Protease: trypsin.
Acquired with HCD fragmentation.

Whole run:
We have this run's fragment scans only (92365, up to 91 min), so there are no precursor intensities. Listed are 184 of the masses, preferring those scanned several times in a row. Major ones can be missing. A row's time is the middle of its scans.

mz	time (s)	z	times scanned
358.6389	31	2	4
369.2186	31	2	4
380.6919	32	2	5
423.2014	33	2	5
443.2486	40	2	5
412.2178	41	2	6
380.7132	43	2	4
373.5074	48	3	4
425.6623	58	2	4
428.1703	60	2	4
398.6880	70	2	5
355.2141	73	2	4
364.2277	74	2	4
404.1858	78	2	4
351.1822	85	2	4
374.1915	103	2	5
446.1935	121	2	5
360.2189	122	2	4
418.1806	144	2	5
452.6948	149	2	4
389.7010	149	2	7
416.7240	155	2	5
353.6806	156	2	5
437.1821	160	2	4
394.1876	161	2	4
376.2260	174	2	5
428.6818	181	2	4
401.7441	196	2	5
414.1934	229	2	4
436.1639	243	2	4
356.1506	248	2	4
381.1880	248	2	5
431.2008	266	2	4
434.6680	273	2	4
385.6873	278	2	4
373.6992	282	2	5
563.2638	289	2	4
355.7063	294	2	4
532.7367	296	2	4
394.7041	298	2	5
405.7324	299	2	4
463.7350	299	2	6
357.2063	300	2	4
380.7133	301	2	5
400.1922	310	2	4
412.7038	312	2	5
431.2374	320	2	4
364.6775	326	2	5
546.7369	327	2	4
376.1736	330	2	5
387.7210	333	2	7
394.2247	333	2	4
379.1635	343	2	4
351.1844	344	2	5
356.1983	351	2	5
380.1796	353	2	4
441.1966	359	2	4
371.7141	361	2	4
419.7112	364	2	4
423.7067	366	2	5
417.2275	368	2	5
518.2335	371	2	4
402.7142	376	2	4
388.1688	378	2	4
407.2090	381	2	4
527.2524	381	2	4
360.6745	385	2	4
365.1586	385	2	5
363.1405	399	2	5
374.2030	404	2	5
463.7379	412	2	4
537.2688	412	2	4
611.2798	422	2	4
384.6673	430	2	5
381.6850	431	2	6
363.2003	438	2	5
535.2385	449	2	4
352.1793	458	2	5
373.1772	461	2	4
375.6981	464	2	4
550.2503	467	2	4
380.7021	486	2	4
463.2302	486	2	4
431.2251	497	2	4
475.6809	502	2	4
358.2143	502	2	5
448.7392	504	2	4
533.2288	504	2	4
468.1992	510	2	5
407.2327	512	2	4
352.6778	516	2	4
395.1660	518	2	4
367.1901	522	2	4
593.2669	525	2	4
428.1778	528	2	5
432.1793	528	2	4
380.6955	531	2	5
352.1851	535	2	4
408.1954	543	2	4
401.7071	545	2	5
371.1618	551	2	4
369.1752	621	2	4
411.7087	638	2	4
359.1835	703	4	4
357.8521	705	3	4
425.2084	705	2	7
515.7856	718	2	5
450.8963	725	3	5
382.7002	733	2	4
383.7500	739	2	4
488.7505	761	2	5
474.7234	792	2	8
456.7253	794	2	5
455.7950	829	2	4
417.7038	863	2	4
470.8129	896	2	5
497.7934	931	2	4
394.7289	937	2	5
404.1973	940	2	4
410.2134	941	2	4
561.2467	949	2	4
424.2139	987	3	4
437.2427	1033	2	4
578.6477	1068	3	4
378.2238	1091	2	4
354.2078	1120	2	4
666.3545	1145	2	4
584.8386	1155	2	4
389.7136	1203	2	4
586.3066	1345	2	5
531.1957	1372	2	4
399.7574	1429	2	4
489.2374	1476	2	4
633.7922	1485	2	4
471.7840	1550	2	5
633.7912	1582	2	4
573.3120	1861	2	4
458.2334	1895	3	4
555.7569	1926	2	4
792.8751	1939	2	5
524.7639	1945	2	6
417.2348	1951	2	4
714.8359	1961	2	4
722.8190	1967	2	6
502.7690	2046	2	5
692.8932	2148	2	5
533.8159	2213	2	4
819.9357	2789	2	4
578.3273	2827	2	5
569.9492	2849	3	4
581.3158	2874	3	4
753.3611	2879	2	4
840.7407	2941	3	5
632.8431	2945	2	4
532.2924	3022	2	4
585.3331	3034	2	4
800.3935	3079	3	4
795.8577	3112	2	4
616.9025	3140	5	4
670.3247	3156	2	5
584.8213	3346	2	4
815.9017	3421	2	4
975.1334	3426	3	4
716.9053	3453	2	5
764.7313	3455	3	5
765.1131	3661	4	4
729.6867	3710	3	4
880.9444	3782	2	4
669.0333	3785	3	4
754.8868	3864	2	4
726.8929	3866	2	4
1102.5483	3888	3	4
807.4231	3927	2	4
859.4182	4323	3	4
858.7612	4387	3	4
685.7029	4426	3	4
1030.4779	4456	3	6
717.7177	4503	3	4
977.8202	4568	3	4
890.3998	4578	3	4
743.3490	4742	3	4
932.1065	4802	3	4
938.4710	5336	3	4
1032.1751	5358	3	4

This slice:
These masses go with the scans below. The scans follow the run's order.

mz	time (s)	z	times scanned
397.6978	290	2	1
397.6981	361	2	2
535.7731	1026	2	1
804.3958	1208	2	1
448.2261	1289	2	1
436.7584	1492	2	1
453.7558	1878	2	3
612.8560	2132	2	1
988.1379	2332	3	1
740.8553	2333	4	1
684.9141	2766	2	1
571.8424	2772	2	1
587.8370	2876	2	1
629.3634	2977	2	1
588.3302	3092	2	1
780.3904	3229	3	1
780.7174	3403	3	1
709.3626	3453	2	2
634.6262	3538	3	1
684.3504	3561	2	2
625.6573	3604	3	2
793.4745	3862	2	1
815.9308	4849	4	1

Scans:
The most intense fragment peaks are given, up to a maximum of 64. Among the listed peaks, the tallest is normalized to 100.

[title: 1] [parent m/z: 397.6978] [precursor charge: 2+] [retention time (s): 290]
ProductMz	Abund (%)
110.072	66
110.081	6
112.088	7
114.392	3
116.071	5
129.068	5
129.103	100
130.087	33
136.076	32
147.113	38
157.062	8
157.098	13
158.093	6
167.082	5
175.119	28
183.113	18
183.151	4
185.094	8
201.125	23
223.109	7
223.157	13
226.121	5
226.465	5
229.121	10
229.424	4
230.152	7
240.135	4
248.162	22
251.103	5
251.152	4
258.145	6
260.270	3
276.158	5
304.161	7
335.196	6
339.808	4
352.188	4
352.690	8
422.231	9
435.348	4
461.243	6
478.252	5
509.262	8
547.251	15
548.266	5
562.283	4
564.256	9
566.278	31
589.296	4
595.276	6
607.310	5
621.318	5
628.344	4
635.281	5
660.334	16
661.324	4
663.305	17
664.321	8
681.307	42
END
Interpretation: LDGSSSTK, probability 0.99
Assignments:
y1-H2O	129.103
y7	681.307
y1	147.113
y1-NH3	130.087
y6	566.278
a2	201.125
y2	248.162
y7-H2O	663.305
b6	547.251
b2	229.121
y4	422.231
y5	509.262
y2-H2O	230.152
y3	335.196
a3	258.145
y6-H2O	548.266

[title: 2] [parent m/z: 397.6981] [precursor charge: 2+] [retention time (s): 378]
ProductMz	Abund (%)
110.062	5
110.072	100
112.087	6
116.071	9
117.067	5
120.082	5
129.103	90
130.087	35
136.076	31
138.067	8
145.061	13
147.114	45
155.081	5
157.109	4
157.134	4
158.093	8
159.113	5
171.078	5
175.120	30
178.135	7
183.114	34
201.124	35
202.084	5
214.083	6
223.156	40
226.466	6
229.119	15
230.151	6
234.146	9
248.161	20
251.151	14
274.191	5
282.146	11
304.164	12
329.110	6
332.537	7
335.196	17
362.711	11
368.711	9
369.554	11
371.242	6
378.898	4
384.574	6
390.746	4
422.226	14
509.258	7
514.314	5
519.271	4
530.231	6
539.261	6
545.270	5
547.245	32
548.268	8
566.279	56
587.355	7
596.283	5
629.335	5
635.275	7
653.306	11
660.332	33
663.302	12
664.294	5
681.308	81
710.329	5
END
The same precursor as scan 1. Recurring here: that scan's b2, y1, y2, y3, y4, y5, y6 and y7.
Interpretation: LDGSSSTK, probability 0.99
Assignments:
y1-H2O	129.103
y7	681.308
y6	566.279
y1	147.114
y1-NH3	130.087
a2	201.124
y2	248.161
y3	335.196
b2	229.119
y4	422.226
y7-H2O	663.302
y6-H2O	548.268
y5	509.258
y2-H2O	230.151

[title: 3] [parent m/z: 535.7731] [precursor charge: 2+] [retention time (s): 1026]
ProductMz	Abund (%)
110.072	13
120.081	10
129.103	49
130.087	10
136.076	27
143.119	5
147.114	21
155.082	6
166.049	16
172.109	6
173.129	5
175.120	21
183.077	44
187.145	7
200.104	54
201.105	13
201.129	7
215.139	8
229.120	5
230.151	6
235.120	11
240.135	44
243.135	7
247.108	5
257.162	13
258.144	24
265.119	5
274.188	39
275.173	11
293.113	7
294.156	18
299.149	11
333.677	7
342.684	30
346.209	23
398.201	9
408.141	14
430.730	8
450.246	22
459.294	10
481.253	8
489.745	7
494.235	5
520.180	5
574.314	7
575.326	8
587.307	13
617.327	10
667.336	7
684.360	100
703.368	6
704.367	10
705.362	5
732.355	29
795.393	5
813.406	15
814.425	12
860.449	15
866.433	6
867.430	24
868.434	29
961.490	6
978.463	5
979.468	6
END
Interpretation: GSLEPHGFAR, probability 0.99
Assignments:
y6	684.360
b3-H2O	240.135
y6++	342.684
b3	258.144
y4	450.246
y1	175.120
y5++	294.156
y7	813.406
imm. H	110.072
y5	587.307
imm. F	120.081
y7-H2O++	398.201
y6-NH3	667.336
a3	230.151
y7-H2O	795.393

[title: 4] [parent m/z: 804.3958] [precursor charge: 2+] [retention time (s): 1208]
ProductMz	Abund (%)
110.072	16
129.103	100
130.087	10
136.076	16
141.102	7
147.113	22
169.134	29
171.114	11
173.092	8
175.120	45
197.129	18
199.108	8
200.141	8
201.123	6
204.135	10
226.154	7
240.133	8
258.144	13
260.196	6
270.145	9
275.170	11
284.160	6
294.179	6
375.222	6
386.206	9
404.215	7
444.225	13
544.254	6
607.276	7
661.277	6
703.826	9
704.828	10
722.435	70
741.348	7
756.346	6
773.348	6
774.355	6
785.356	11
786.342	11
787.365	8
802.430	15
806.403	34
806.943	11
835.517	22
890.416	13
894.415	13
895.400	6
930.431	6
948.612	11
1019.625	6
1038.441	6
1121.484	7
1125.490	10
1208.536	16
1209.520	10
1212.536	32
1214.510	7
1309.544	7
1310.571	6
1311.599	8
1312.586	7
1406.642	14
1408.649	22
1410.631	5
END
Interpretation: AKTVSSGSPWYGPDR, probability 0.98
Assignments:
y1	175.120
y13	1408.649
y11	1208.536
imm. Y	136.076
y7	890.416
y4	444.225
y13++	704.828
b2	200.141
y10	1121.484
y5	607.276
b3-NH3	284.160

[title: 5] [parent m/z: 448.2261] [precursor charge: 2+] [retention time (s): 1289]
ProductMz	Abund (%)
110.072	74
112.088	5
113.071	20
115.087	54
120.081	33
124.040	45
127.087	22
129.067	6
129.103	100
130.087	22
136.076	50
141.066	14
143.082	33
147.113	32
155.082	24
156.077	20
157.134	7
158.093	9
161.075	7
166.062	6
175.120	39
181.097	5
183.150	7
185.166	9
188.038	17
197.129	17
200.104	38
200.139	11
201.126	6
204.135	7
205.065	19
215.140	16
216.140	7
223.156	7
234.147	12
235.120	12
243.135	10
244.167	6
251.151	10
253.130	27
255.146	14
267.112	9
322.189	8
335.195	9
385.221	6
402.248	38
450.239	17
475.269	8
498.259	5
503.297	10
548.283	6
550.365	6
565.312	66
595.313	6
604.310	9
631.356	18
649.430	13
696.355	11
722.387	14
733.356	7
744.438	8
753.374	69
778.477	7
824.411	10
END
Interpretation: AAGMYGGLR, probability 0.99
Assignments:
y7	753.374
y5	565.312
a2	115.087
imm. Y	136.076
y1	175.120
y4	402.248
b3	200.104
b2	143.082
y6	696.355
y8	824.411
y1-NH3	158.093
y4-NH3	385.221
y5-NH3	548.283
imm. R-NH3	112.088

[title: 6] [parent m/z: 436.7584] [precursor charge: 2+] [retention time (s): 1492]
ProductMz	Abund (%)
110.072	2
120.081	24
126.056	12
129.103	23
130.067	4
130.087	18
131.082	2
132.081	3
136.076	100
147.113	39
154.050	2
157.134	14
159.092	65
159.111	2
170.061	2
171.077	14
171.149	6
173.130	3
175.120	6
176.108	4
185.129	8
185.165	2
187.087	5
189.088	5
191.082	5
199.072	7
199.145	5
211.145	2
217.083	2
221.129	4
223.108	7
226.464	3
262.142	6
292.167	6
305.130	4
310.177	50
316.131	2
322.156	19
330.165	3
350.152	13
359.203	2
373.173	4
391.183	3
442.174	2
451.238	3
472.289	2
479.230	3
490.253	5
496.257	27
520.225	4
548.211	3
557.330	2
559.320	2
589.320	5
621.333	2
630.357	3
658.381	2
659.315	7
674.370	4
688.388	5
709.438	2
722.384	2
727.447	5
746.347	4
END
Interpretation: ALVVVEDK, probability 0.99
Assignments:
y1	147.113
y1-H2O	129.103
y1-NH3	130.087
a2	157.134
b2	185.129
y2	262.142
y4	490.253
y6	688.388
y5	589.320
y3-H2O	373.173
y3	391.183

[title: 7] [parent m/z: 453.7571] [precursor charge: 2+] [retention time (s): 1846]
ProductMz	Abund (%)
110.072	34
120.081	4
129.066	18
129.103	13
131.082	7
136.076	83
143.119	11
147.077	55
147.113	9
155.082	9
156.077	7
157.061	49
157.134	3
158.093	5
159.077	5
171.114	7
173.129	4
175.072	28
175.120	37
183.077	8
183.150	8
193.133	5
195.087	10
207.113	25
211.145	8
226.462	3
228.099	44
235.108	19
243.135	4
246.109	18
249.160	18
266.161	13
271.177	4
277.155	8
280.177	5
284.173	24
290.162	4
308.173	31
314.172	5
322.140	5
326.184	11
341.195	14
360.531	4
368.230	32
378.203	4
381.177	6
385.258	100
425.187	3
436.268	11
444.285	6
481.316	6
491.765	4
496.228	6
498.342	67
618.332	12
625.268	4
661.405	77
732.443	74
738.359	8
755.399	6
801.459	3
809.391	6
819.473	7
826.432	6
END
Interpretation: SSAYLPLR, probability 0.99
Assignments:
y3	385.258
imm. Y	136.076
y5	661.405
y6	732.443
y4	498.342
a2	147.077
b2-H2O	157.061
b3-H2O	228.099
y1	175.120
y3-NH3	368.230
b2	175.072
internal AY-CO	207.113
internal AY	235.108
b3	246.109
internal YL-CO	249.160
internal LP-CO	183.150
internal LP	211.145
internal YL	277.155
y7	819.473
internal SA-CO	131.082
y4-NH3	481.316
internal SA	159.077
y1-NH3	158.093
internal SAY	322.140
y2-NH3	271.177
y7-H2O	801.459

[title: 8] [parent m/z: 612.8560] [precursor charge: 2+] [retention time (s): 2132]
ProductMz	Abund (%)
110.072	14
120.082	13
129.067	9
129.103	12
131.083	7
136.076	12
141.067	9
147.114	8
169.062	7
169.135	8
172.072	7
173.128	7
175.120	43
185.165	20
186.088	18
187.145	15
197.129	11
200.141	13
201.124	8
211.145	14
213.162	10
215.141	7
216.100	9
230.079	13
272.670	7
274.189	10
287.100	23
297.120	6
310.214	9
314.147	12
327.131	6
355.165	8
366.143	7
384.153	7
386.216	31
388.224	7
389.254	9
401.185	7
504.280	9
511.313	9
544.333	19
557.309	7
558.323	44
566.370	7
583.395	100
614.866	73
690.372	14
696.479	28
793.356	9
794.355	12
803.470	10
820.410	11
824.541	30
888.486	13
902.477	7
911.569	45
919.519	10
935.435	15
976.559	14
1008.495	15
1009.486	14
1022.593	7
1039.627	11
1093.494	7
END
Interpretation: ANQSQIPLVVR, probability 0.99
Assignments:
y5	583.395
y8	911.569
y1	175.120
y7	824.541
y6	696.479
b2	186.088
b3	314.147
y9	1039.627
y2	274.189
y9-H2O++	511.313
internal PLV	310.214
b2-NH3	169.062
y5-NH3	566.370
b4-NH3	384.153
b4	401.185
y9-NH3	1022.593
b3-NH3	297.120

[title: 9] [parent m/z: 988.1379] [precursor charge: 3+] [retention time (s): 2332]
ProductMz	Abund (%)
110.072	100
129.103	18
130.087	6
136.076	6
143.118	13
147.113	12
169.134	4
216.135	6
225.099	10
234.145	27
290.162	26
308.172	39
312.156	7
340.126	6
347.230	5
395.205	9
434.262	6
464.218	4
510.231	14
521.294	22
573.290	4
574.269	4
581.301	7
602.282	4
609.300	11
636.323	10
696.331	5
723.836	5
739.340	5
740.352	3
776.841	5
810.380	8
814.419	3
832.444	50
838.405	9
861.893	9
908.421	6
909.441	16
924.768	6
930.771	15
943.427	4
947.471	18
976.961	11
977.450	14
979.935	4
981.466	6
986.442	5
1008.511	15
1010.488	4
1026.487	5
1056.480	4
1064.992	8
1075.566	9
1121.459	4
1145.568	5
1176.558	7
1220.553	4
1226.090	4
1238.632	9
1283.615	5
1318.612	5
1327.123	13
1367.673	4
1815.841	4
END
Interpretation: GIHSDVSNVVHGDEFEYKDPVDSSISK at M+2, probability 0.99
Assignments:
imm. H	110.072
y8	832.444
b3	308.172
y2	234.145
b3-H2O	290.162
y5	521.294
y1-H2O	129.103
y9	947.471
b9	909.441
b10	1008.511
y25+++	930.771
b5	510.231
a2	143.118
y24++	1327.123
y1	147.113
b6	609.300
internal HS	225.099
y6	636.323
b4	395.205
y11	1238.632
y10	1075.566
b16++	861.893
b8	810.380
b19++	1064.992
internal DPV	312.156
y21++	1176.558
precursor-H2O+++	981.466
internal HSD	340.126
y16++	908.421
imm. Y	136.076
y4	434.262
y1-NH3	130.087
y2-H2O	216.135
y3	347.230
y24-NH3++	1318.612
b14++	723.836
y18++	1026.487
y23++	1283.615
b11	1145.568
b7	696.331
y16	1815.841
y22++	1226.090
b19-NH3++	1056.480
y12	1367.673
b17++	943.427
b22++	1220.553
b11++	573.290

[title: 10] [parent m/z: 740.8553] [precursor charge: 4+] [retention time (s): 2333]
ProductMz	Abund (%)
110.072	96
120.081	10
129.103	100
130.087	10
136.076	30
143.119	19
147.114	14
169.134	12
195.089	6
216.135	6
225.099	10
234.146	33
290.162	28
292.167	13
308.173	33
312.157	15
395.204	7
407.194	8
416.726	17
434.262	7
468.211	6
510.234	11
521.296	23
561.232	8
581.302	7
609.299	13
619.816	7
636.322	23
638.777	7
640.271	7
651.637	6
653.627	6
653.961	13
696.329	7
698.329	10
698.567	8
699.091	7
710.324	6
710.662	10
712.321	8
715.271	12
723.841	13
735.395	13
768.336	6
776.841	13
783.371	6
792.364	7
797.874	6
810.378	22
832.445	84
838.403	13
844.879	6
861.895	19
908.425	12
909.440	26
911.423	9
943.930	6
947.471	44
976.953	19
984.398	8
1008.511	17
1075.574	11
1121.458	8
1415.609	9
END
Interpretation: GIHSDVSNVVHGDEFEYKDPVDSSISK, probability 0.99
Assignments:
y1-H2O	129.103
imm. H	110.072
y8	832.445
y9	947.471
b3	308.173
y2	234.146
imm. Y	136.076
b3-H2O	290.162
b9	909.440
y5	521.296
y6	636.322
b8	810.378
a2	143.119
y17++	976.953
b16++	861.895
y8++	416.726
b10	1008.511
internal DPV	312.157
y1	147.114
b14++	723.841
y7	735.395
internal YK	292.167
b6	609.299
y16++	908.425
y10	1075.574
b5	510.234
internal HS	225.099
y25++++	698.329
y1-NH3	130.087
b19+++ M+1	710.662
imm. F	120.081
internal YKD	407.194
b4	395.204
y11++	619.816
b7	696.329
y4	434.262
b8-H2O	792.364
internal HG	195.089
b19+++	710.324
y2-H2O	216.135
y17+++	651.637

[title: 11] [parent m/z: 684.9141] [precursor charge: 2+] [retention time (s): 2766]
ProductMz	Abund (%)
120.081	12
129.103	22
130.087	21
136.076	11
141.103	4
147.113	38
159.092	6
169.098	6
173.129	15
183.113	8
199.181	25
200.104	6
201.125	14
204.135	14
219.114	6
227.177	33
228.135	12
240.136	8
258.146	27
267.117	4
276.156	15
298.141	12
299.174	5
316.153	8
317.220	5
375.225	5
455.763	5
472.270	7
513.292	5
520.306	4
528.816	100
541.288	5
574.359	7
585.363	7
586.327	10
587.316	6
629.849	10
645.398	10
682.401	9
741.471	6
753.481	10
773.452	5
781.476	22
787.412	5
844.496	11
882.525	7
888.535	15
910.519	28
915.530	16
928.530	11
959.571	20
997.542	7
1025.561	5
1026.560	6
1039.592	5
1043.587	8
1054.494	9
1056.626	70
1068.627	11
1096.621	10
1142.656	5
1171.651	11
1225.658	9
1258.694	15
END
Interpretation: LLVQAAQAGSLIGK, probability 0.99
Assignments:
y1	147.113
b2	227.177
internal GSL	258.146
a2	199.181
y1-H2O	129.103
y1-NH3	130.087
y10	915.530
y2	204.135
y9	844.496
y7	645.398
internal GSL-H2O	240.136
y11	1043.587
y6	574.359
y11-NH3	1026.560
y3	317.220
y8	773.452
y12	1142.656
y11-H2O++	513.292
internal VQA	299.174

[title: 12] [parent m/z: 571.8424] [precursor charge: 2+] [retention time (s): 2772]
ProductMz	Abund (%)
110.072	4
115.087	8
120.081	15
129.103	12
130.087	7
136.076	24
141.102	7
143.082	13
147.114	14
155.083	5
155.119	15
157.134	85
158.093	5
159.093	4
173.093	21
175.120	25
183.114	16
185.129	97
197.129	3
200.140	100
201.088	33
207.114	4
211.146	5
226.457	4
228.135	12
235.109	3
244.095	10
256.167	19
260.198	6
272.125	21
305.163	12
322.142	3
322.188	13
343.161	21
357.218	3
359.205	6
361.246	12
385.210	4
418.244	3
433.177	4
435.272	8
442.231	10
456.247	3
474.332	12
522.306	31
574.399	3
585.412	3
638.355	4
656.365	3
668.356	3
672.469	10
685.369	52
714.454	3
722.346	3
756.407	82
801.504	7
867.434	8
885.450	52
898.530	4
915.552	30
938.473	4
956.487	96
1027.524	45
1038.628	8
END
Interpretation: NINEVVLTLK, probability 0.99
Assignments:
a2	200.140
y8	915.552
y1	147.114
y3	361.246
b2	228.135
y4	474.332
y1-H2O	129.103
y6	672.469
y7	801.504
y1-NH3	130.087
y2	260.198
y8-NH3	898.530
Probably co-isolated: LAAEAYSIFR (2+, m/z 570.81): y1 175.120, b2 185.129, b3 256.167, y2 322.188, b4 385.210, y3 435.272, b5 456.247, y4 522.306, y5 685.369, y6 756.407, y7 885.450, y8 956.487, y9 1027.524

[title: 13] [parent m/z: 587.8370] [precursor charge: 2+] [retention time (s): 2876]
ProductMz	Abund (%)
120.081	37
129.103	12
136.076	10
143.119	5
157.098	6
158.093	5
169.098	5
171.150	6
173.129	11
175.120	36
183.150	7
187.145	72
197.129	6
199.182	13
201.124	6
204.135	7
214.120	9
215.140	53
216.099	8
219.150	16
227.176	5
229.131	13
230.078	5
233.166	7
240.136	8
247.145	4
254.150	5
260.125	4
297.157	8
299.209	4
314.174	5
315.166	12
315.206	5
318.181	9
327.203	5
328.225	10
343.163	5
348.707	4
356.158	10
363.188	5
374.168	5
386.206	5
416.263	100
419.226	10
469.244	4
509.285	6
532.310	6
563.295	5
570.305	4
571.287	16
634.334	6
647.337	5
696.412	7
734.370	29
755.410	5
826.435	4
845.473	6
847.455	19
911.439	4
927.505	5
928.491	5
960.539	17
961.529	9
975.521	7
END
Interpretation: TLLISDLTNGK, probability 0.99
Assignments:
a2	187.145
b2	215.140
y7	734.370
y8	847.455
y9	960.539
y1-H2O	129.103
y6-H2O++	315.166
b3	328.225
y4	419.226
y3	318.181
y2	204.135
y5	532.310
b2-H2O	197.129
y6	647.337
internal LTNG	386.206

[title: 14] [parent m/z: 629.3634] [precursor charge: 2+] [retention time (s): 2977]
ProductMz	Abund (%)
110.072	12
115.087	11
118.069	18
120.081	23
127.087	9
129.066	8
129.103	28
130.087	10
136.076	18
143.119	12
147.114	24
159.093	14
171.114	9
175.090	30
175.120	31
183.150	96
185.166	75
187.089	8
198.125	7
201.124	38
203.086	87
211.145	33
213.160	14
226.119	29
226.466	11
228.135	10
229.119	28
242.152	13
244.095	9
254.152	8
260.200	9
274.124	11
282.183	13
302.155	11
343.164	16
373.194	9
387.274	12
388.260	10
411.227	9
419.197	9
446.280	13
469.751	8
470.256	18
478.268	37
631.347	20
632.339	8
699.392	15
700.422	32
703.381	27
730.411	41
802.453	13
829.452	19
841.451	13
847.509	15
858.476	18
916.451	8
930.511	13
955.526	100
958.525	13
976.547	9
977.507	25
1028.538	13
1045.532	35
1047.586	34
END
Interpretation: PIAEFALQQIK, probability 0.99
Assignments:
a2	183.150
y9	1047.586
b2	211.145
y1-H2O	129.103
y1	147.114
imm. F	120.081
y7	847.509
y8-H2O	958.525
b3	282.183
y3	388.260
y1-NH3	130.087
internal AEFA	419.197
y2	260.200
b4	411.227
y8	976.547

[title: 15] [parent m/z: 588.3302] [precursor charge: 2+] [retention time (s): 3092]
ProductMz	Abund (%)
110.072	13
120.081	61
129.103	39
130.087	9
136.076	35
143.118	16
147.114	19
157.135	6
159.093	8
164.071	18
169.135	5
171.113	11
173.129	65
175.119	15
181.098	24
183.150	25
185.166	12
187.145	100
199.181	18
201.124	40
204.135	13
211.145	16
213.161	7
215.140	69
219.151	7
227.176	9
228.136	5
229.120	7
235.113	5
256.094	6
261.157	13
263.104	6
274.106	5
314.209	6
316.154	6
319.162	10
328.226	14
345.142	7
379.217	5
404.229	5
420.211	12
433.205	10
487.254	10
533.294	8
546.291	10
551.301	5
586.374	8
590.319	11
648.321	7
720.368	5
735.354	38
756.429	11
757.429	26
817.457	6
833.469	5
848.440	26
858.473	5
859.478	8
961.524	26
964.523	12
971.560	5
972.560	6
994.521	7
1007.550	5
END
Relative to scan 13, the neutral mass is about 0.99 Da heavier. The peaks in common include scan 13's b2, b3 and y2. Shifted by that mass: that scan's y3 to 319.162, y4 to 420.211, y5 to 533.294, y6 to 648.321, y7 to 735.354.
Interpretation: TLLISDLTN[+0.9840]GK, probability 0.99
Assignments:
a2	187.145
b2	215.140
y1-H2O	129.103
y7	735.354
y8	848.440
y9	961.524
y1	147.114
b3	328.226
y2	204.135
y4	420.211
y3	319.162
y1-NH3	130.087
y5	533.294
y6	648.321
y6-NH3++	316.154
internal TN[+0.9840]G-H2O	256.094
internal LIS	314.209
internal TN[+0.9840]G	274.106

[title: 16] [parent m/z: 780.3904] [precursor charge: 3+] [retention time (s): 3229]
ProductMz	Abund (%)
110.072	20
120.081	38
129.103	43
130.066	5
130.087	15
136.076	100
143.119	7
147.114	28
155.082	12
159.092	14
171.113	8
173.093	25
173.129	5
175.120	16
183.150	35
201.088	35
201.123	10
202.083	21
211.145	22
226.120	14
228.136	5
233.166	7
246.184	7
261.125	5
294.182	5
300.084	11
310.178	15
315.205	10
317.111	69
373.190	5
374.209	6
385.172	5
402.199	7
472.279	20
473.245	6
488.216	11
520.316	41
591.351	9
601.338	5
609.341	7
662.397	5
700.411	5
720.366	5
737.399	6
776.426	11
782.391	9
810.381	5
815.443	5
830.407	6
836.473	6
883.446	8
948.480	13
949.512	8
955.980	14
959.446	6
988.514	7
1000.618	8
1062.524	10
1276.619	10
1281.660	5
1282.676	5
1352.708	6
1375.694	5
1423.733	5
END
Interpretation: AEYPIFDKVDVNGDNAAPLYK, probability 0.99
Assignments:
imm. Y	136.076
y1-H2O	129.103
y4	520.316
imm. F	120.081
internal PI-CO	183.150
b2	201.088
y1	147.114
a2	173.093
internal PI	211.145
y1-NH3	130.087
y2	310.178
y9	948.480
y10	1062.524
y12	1276.619
y5	591.351
y16++	883.446
y18++	988.514
internal YPI	374.209
internal PIFD	473.245
internal PIFDK	601.338
y6	662.397
internal YP	261.125
y13	1375.694
internal PIFDKV	700.411

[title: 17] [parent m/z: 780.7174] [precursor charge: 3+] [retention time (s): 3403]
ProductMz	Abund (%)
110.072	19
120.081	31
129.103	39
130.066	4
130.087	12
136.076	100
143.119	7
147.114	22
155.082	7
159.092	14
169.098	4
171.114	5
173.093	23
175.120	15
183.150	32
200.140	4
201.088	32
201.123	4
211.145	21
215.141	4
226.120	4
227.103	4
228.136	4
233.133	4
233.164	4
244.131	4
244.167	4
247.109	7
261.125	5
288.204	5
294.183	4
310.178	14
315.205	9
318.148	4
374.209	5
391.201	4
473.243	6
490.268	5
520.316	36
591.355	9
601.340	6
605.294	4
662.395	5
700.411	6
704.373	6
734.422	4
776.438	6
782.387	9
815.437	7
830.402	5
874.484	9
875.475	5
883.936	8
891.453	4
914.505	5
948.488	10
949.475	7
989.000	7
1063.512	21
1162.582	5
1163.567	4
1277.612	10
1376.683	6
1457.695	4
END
Against scan 16, the neutral mass is about 0.98 Da heavier. Shared peaks include scan 16's b2, y1, y2, y4, y5, y6 and y9. Moved by the same mass, divided by the ion's charge: scan 16's y10 to 1063.512, y12 to 1277.612, y13 to 1376.683, y16++ to 883.936, y18++ to 989.000.
Interpretation: AEYPIFDKVDVN[+0.9840]GDNAAPLYK, probability 0.98
Assignments:
imm. Y	136.076
y1-H2O	129.103
y4	520.316
b2	201.088
internal PI-CO	183.150
imm. F	120.081
a2	173.093
y1	147.114
internal PI	211.145
y10	1063.512
y2	310.178
y1-NH3	130.087
y12	1277.612
y9	948.488
y5	591.355
y16++	883.936
y18++	989.000
internal PIFDK	601.340
internal PIFD	473.243
y7	776.438
internal PIFDKV	700.411
y13	1376.683
internal YPI	374.209
y11	1162.582
internal FDKV	490.268
y6	662.395
internal YP	261.125
internal DK	244.131
y8	891.453
internal AP	169.098
internal FDK	391.201

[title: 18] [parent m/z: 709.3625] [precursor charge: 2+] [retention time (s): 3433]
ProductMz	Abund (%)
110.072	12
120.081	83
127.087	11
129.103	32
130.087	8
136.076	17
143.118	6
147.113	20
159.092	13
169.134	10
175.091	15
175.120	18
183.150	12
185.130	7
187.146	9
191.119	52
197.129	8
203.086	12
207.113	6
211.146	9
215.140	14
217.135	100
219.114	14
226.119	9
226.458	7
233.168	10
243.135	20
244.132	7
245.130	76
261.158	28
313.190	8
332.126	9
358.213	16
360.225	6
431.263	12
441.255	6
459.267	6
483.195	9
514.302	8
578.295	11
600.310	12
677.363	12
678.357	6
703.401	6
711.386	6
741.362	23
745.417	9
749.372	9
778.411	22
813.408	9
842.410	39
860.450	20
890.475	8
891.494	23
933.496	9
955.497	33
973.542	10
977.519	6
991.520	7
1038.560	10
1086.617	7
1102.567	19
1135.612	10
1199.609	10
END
Interpretation: AFPFLTYM[+15.9949]AVNK, probability 0.99
Assignments:
imm. F	120.081
a2	191.119
y7	842.410
y8	955.497
y1-H2O	129.103
y2	261.158
y6	741.362
y8-CH4SO	891.494
y7-CH4SO	778.411
y1	147.113
y9	1102.567
imm. Y	136.076
internal PFL	358.213
b2	219.114
b6	677.363
y4	431.263
y10++	600.310
y5	578.295
y10-CH4SO	1135.612
y9-CH4SO	1038.560
y10	1199.609
internal TYM[+15.9949]A	483.195
y5-CH4SO	514.302
y1-NH3	130.087
y2-NH3	244.132
y3	360.225

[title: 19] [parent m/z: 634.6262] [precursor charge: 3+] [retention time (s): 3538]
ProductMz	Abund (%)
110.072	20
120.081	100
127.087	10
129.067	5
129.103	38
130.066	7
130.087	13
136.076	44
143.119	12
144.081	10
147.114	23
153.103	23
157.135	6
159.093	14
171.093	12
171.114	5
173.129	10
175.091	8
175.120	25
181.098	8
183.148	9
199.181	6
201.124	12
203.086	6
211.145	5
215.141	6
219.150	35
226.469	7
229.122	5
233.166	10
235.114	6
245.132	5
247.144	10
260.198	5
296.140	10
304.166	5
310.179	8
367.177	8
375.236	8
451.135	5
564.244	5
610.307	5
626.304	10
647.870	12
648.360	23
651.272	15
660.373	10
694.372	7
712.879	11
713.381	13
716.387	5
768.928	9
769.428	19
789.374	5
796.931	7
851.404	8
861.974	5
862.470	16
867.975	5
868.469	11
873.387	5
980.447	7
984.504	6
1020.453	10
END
Interpretation: AMEFVGSTVESLSMEER, probability 0.90
Assignments:
imm. F	120.081
y1	175.120
y5	651.272
y7	851.404
a2	175.091
y8	980.447
b2	203.086
y2	304.166
y4	564.244

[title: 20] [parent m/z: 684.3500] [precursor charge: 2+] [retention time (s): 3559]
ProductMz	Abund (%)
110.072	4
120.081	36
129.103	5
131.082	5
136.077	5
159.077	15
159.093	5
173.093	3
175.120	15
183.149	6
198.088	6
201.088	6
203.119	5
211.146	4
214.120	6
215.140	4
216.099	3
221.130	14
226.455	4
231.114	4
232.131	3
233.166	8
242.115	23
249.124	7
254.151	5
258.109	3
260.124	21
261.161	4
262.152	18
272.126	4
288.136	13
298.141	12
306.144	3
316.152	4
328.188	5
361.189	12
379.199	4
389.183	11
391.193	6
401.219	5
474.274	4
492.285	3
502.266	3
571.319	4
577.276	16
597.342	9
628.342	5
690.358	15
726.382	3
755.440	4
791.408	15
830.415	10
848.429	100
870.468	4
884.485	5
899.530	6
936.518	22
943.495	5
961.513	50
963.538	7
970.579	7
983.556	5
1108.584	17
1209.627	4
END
Interpretation: TGTFLGTLWESR, probability 0.50; or TGTFIGTLWESR, probability 0.50
The sequence fits with Ile and with Leu.
Assignments (first sequence):
y7	848.429
y8	961.513
imm. F	120.081
b3-H2O	242.115
b3	260.124
y2	262.152
y9	1108.584
y4	577.276
b2	159.077
y1	175.120
y5	690.358
y6	791.408
internal TF-CO	221.130
internal GTF-H2O	288.136
b4-H2O	389.183
y7-H2O	830.415
internal FL-CO	233.166
internal TF	249.124
y3	391.193
y8-H2O	943.495
imm. W	159.093
internal TLW	401.219
a2	131.082
internal TF-H2O	231.114
y10	1209.627
internal FL	261.161
internal TL	215.140
b5-H2O	502.266
a3	232.131
internal GTF	306.144

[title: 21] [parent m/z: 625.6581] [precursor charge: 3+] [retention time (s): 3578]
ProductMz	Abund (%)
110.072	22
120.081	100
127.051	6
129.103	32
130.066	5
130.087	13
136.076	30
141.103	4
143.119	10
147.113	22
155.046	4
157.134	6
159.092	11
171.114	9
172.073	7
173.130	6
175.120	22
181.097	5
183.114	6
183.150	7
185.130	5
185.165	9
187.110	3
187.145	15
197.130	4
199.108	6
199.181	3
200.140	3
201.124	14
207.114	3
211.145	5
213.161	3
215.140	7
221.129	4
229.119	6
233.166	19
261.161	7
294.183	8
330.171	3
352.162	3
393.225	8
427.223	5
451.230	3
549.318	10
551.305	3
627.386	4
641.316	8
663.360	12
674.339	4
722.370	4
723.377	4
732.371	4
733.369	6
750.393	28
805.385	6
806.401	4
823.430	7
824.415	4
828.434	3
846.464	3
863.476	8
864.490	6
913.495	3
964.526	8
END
Interpretation: GNPTVEVDVTLSNGVFAR, probability 0.90
Assignments:
imm. F	120.081
y7	750.393
y1	175.120
y6	663.360
y5	549.318
y8	863.476
y3	393.225
internal PTVEVD	641.316
y9	964.526
b2	172.073
y7-NH3	733.369
internal PTVE	427.223
b2-NH3	155.046
b4-H2O	352.162
b5-H2O	451.230

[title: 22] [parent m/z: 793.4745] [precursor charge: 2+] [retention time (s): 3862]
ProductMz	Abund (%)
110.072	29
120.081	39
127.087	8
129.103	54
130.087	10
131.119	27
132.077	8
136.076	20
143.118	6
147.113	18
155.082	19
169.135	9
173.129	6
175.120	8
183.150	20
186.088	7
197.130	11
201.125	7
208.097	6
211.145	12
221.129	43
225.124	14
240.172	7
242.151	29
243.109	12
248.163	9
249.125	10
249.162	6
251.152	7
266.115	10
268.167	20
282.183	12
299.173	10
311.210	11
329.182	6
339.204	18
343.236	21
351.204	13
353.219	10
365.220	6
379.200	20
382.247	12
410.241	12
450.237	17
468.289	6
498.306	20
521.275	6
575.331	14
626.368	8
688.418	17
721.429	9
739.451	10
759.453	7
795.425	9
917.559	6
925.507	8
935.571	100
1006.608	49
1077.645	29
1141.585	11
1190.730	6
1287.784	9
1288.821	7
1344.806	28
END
Interpretation: LQGPLAAPVLQHLTK, probability 0.99
Assignments:
y8	935.571
y1-H2O	129.103
y9	1006.608
b2	242.151
imm. H	110.072
y10	1077.645
y13	1344.806
y3-H2O	343.236
internal PL-CO	183.150
y4	498.306
internal GPL	268.167
b4-NH3	379.200
internal GP	155.082
y1	147.113
internal GPLA	339.204
internal PVLQHL	688.418
b2-NH3	225.124
internal PVLQH	575.331
internal PLA	282.183
internal PL	211.145
internal PV	197.130
b3	299.173
y1-NH3	130.087
y6	739.451
internal PLAA	353.219
y12	1287.784
internal PV-CO	169.135
y2	248.163
internal GP-CO	127.087
y5	626.368
internal HL	251.152
internal QG	186.088
y11	1190.730
y8++	468.289
y8-H2O	917.559

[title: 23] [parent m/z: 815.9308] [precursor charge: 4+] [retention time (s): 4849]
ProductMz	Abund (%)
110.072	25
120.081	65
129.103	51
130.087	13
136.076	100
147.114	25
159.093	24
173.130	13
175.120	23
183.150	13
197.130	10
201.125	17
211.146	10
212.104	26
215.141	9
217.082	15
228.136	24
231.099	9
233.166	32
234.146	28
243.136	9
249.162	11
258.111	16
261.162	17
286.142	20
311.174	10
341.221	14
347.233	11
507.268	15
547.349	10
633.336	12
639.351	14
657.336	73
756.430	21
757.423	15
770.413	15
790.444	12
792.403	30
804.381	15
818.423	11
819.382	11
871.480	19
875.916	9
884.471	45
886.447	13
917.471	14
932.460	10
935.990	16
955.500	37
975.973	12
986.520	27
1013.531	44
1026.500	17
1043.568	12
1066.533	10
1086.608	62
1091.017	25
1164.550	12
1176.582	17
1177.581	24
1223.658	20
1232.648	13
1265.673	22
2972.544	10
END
Interpretation: KVVDQSVQEYLTEYLELHPDVLDSILSK, probability 0.90
Assignments:
imm. Y	136.076
y10	1086.608
y1-H2O	129.103
b8	884.471
b9	1013.531
y2	234.146
y17++	986.520
imm. H	110.072
y1	147.114
b7	756.430
y11	1223.658
y15++	871.480
b10	1176.582
y16++	935.990
b9++	507.268
b6-H2O	639.351
y1-NH3	130.087
y3	347.233
y5	547.349
b2-NH3	211.146
Probably co-isolated: LGDIEEFILM[+15.9949]PNVANLPNVGDR (3+, m/z 814.75): y1 175.120, b3 286.142, y6 657.336, y7 770.413, b7 804.381, y9 955.500, b10 1177.581

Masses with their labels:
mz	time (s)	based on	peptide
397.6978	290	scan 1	LDGSSSTK
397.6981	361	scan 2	LDGSSSTK
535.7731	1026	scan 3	GSLEPHGFAR
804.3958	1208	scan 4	AKTVSSGSPWYGPDR
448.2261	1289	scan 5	AAGMYGGLR
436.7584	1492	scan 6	ALVVVEDK
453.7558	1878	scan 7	SSAYLPLR
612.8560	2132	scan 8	ANQSQIPLVVR
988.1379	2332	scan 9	GIHSDVSNVVHGDEFEYKDPVDSSISK at M+2
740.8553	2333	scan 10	GIHSDVSNVVHGDEFEYKDPVDSSISK
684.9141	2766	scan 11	LLVQAAQAGSLIGK
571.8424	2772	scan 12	NINEVVLTLK
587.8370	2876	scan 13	TLLISDLTNGK
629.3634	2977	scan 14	PIAEFALQQIK
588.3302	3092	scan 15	TLLISDLTN[+0.9840]GK
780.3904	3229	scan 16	AEYPIFDKVDVNGDNAAPLYK
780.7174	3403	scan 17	AEYPIFDKVDVN[+0.9840]GDNAAPLYK
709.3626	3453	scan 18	AFPFLTYM[+15.9949]AVNK
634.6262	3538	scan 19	AMEFVGSTVESLSMEER
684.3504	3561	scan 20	TGTFLGTLWESR (I or L uncertain)
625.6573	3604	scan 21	GNPTVEVDVTLSNGVFAR
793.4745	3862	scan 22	LQGPLAAPVLQHLTK
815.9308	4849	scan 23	KVVDQSVQEYLTEYLELHPDVLDSILSK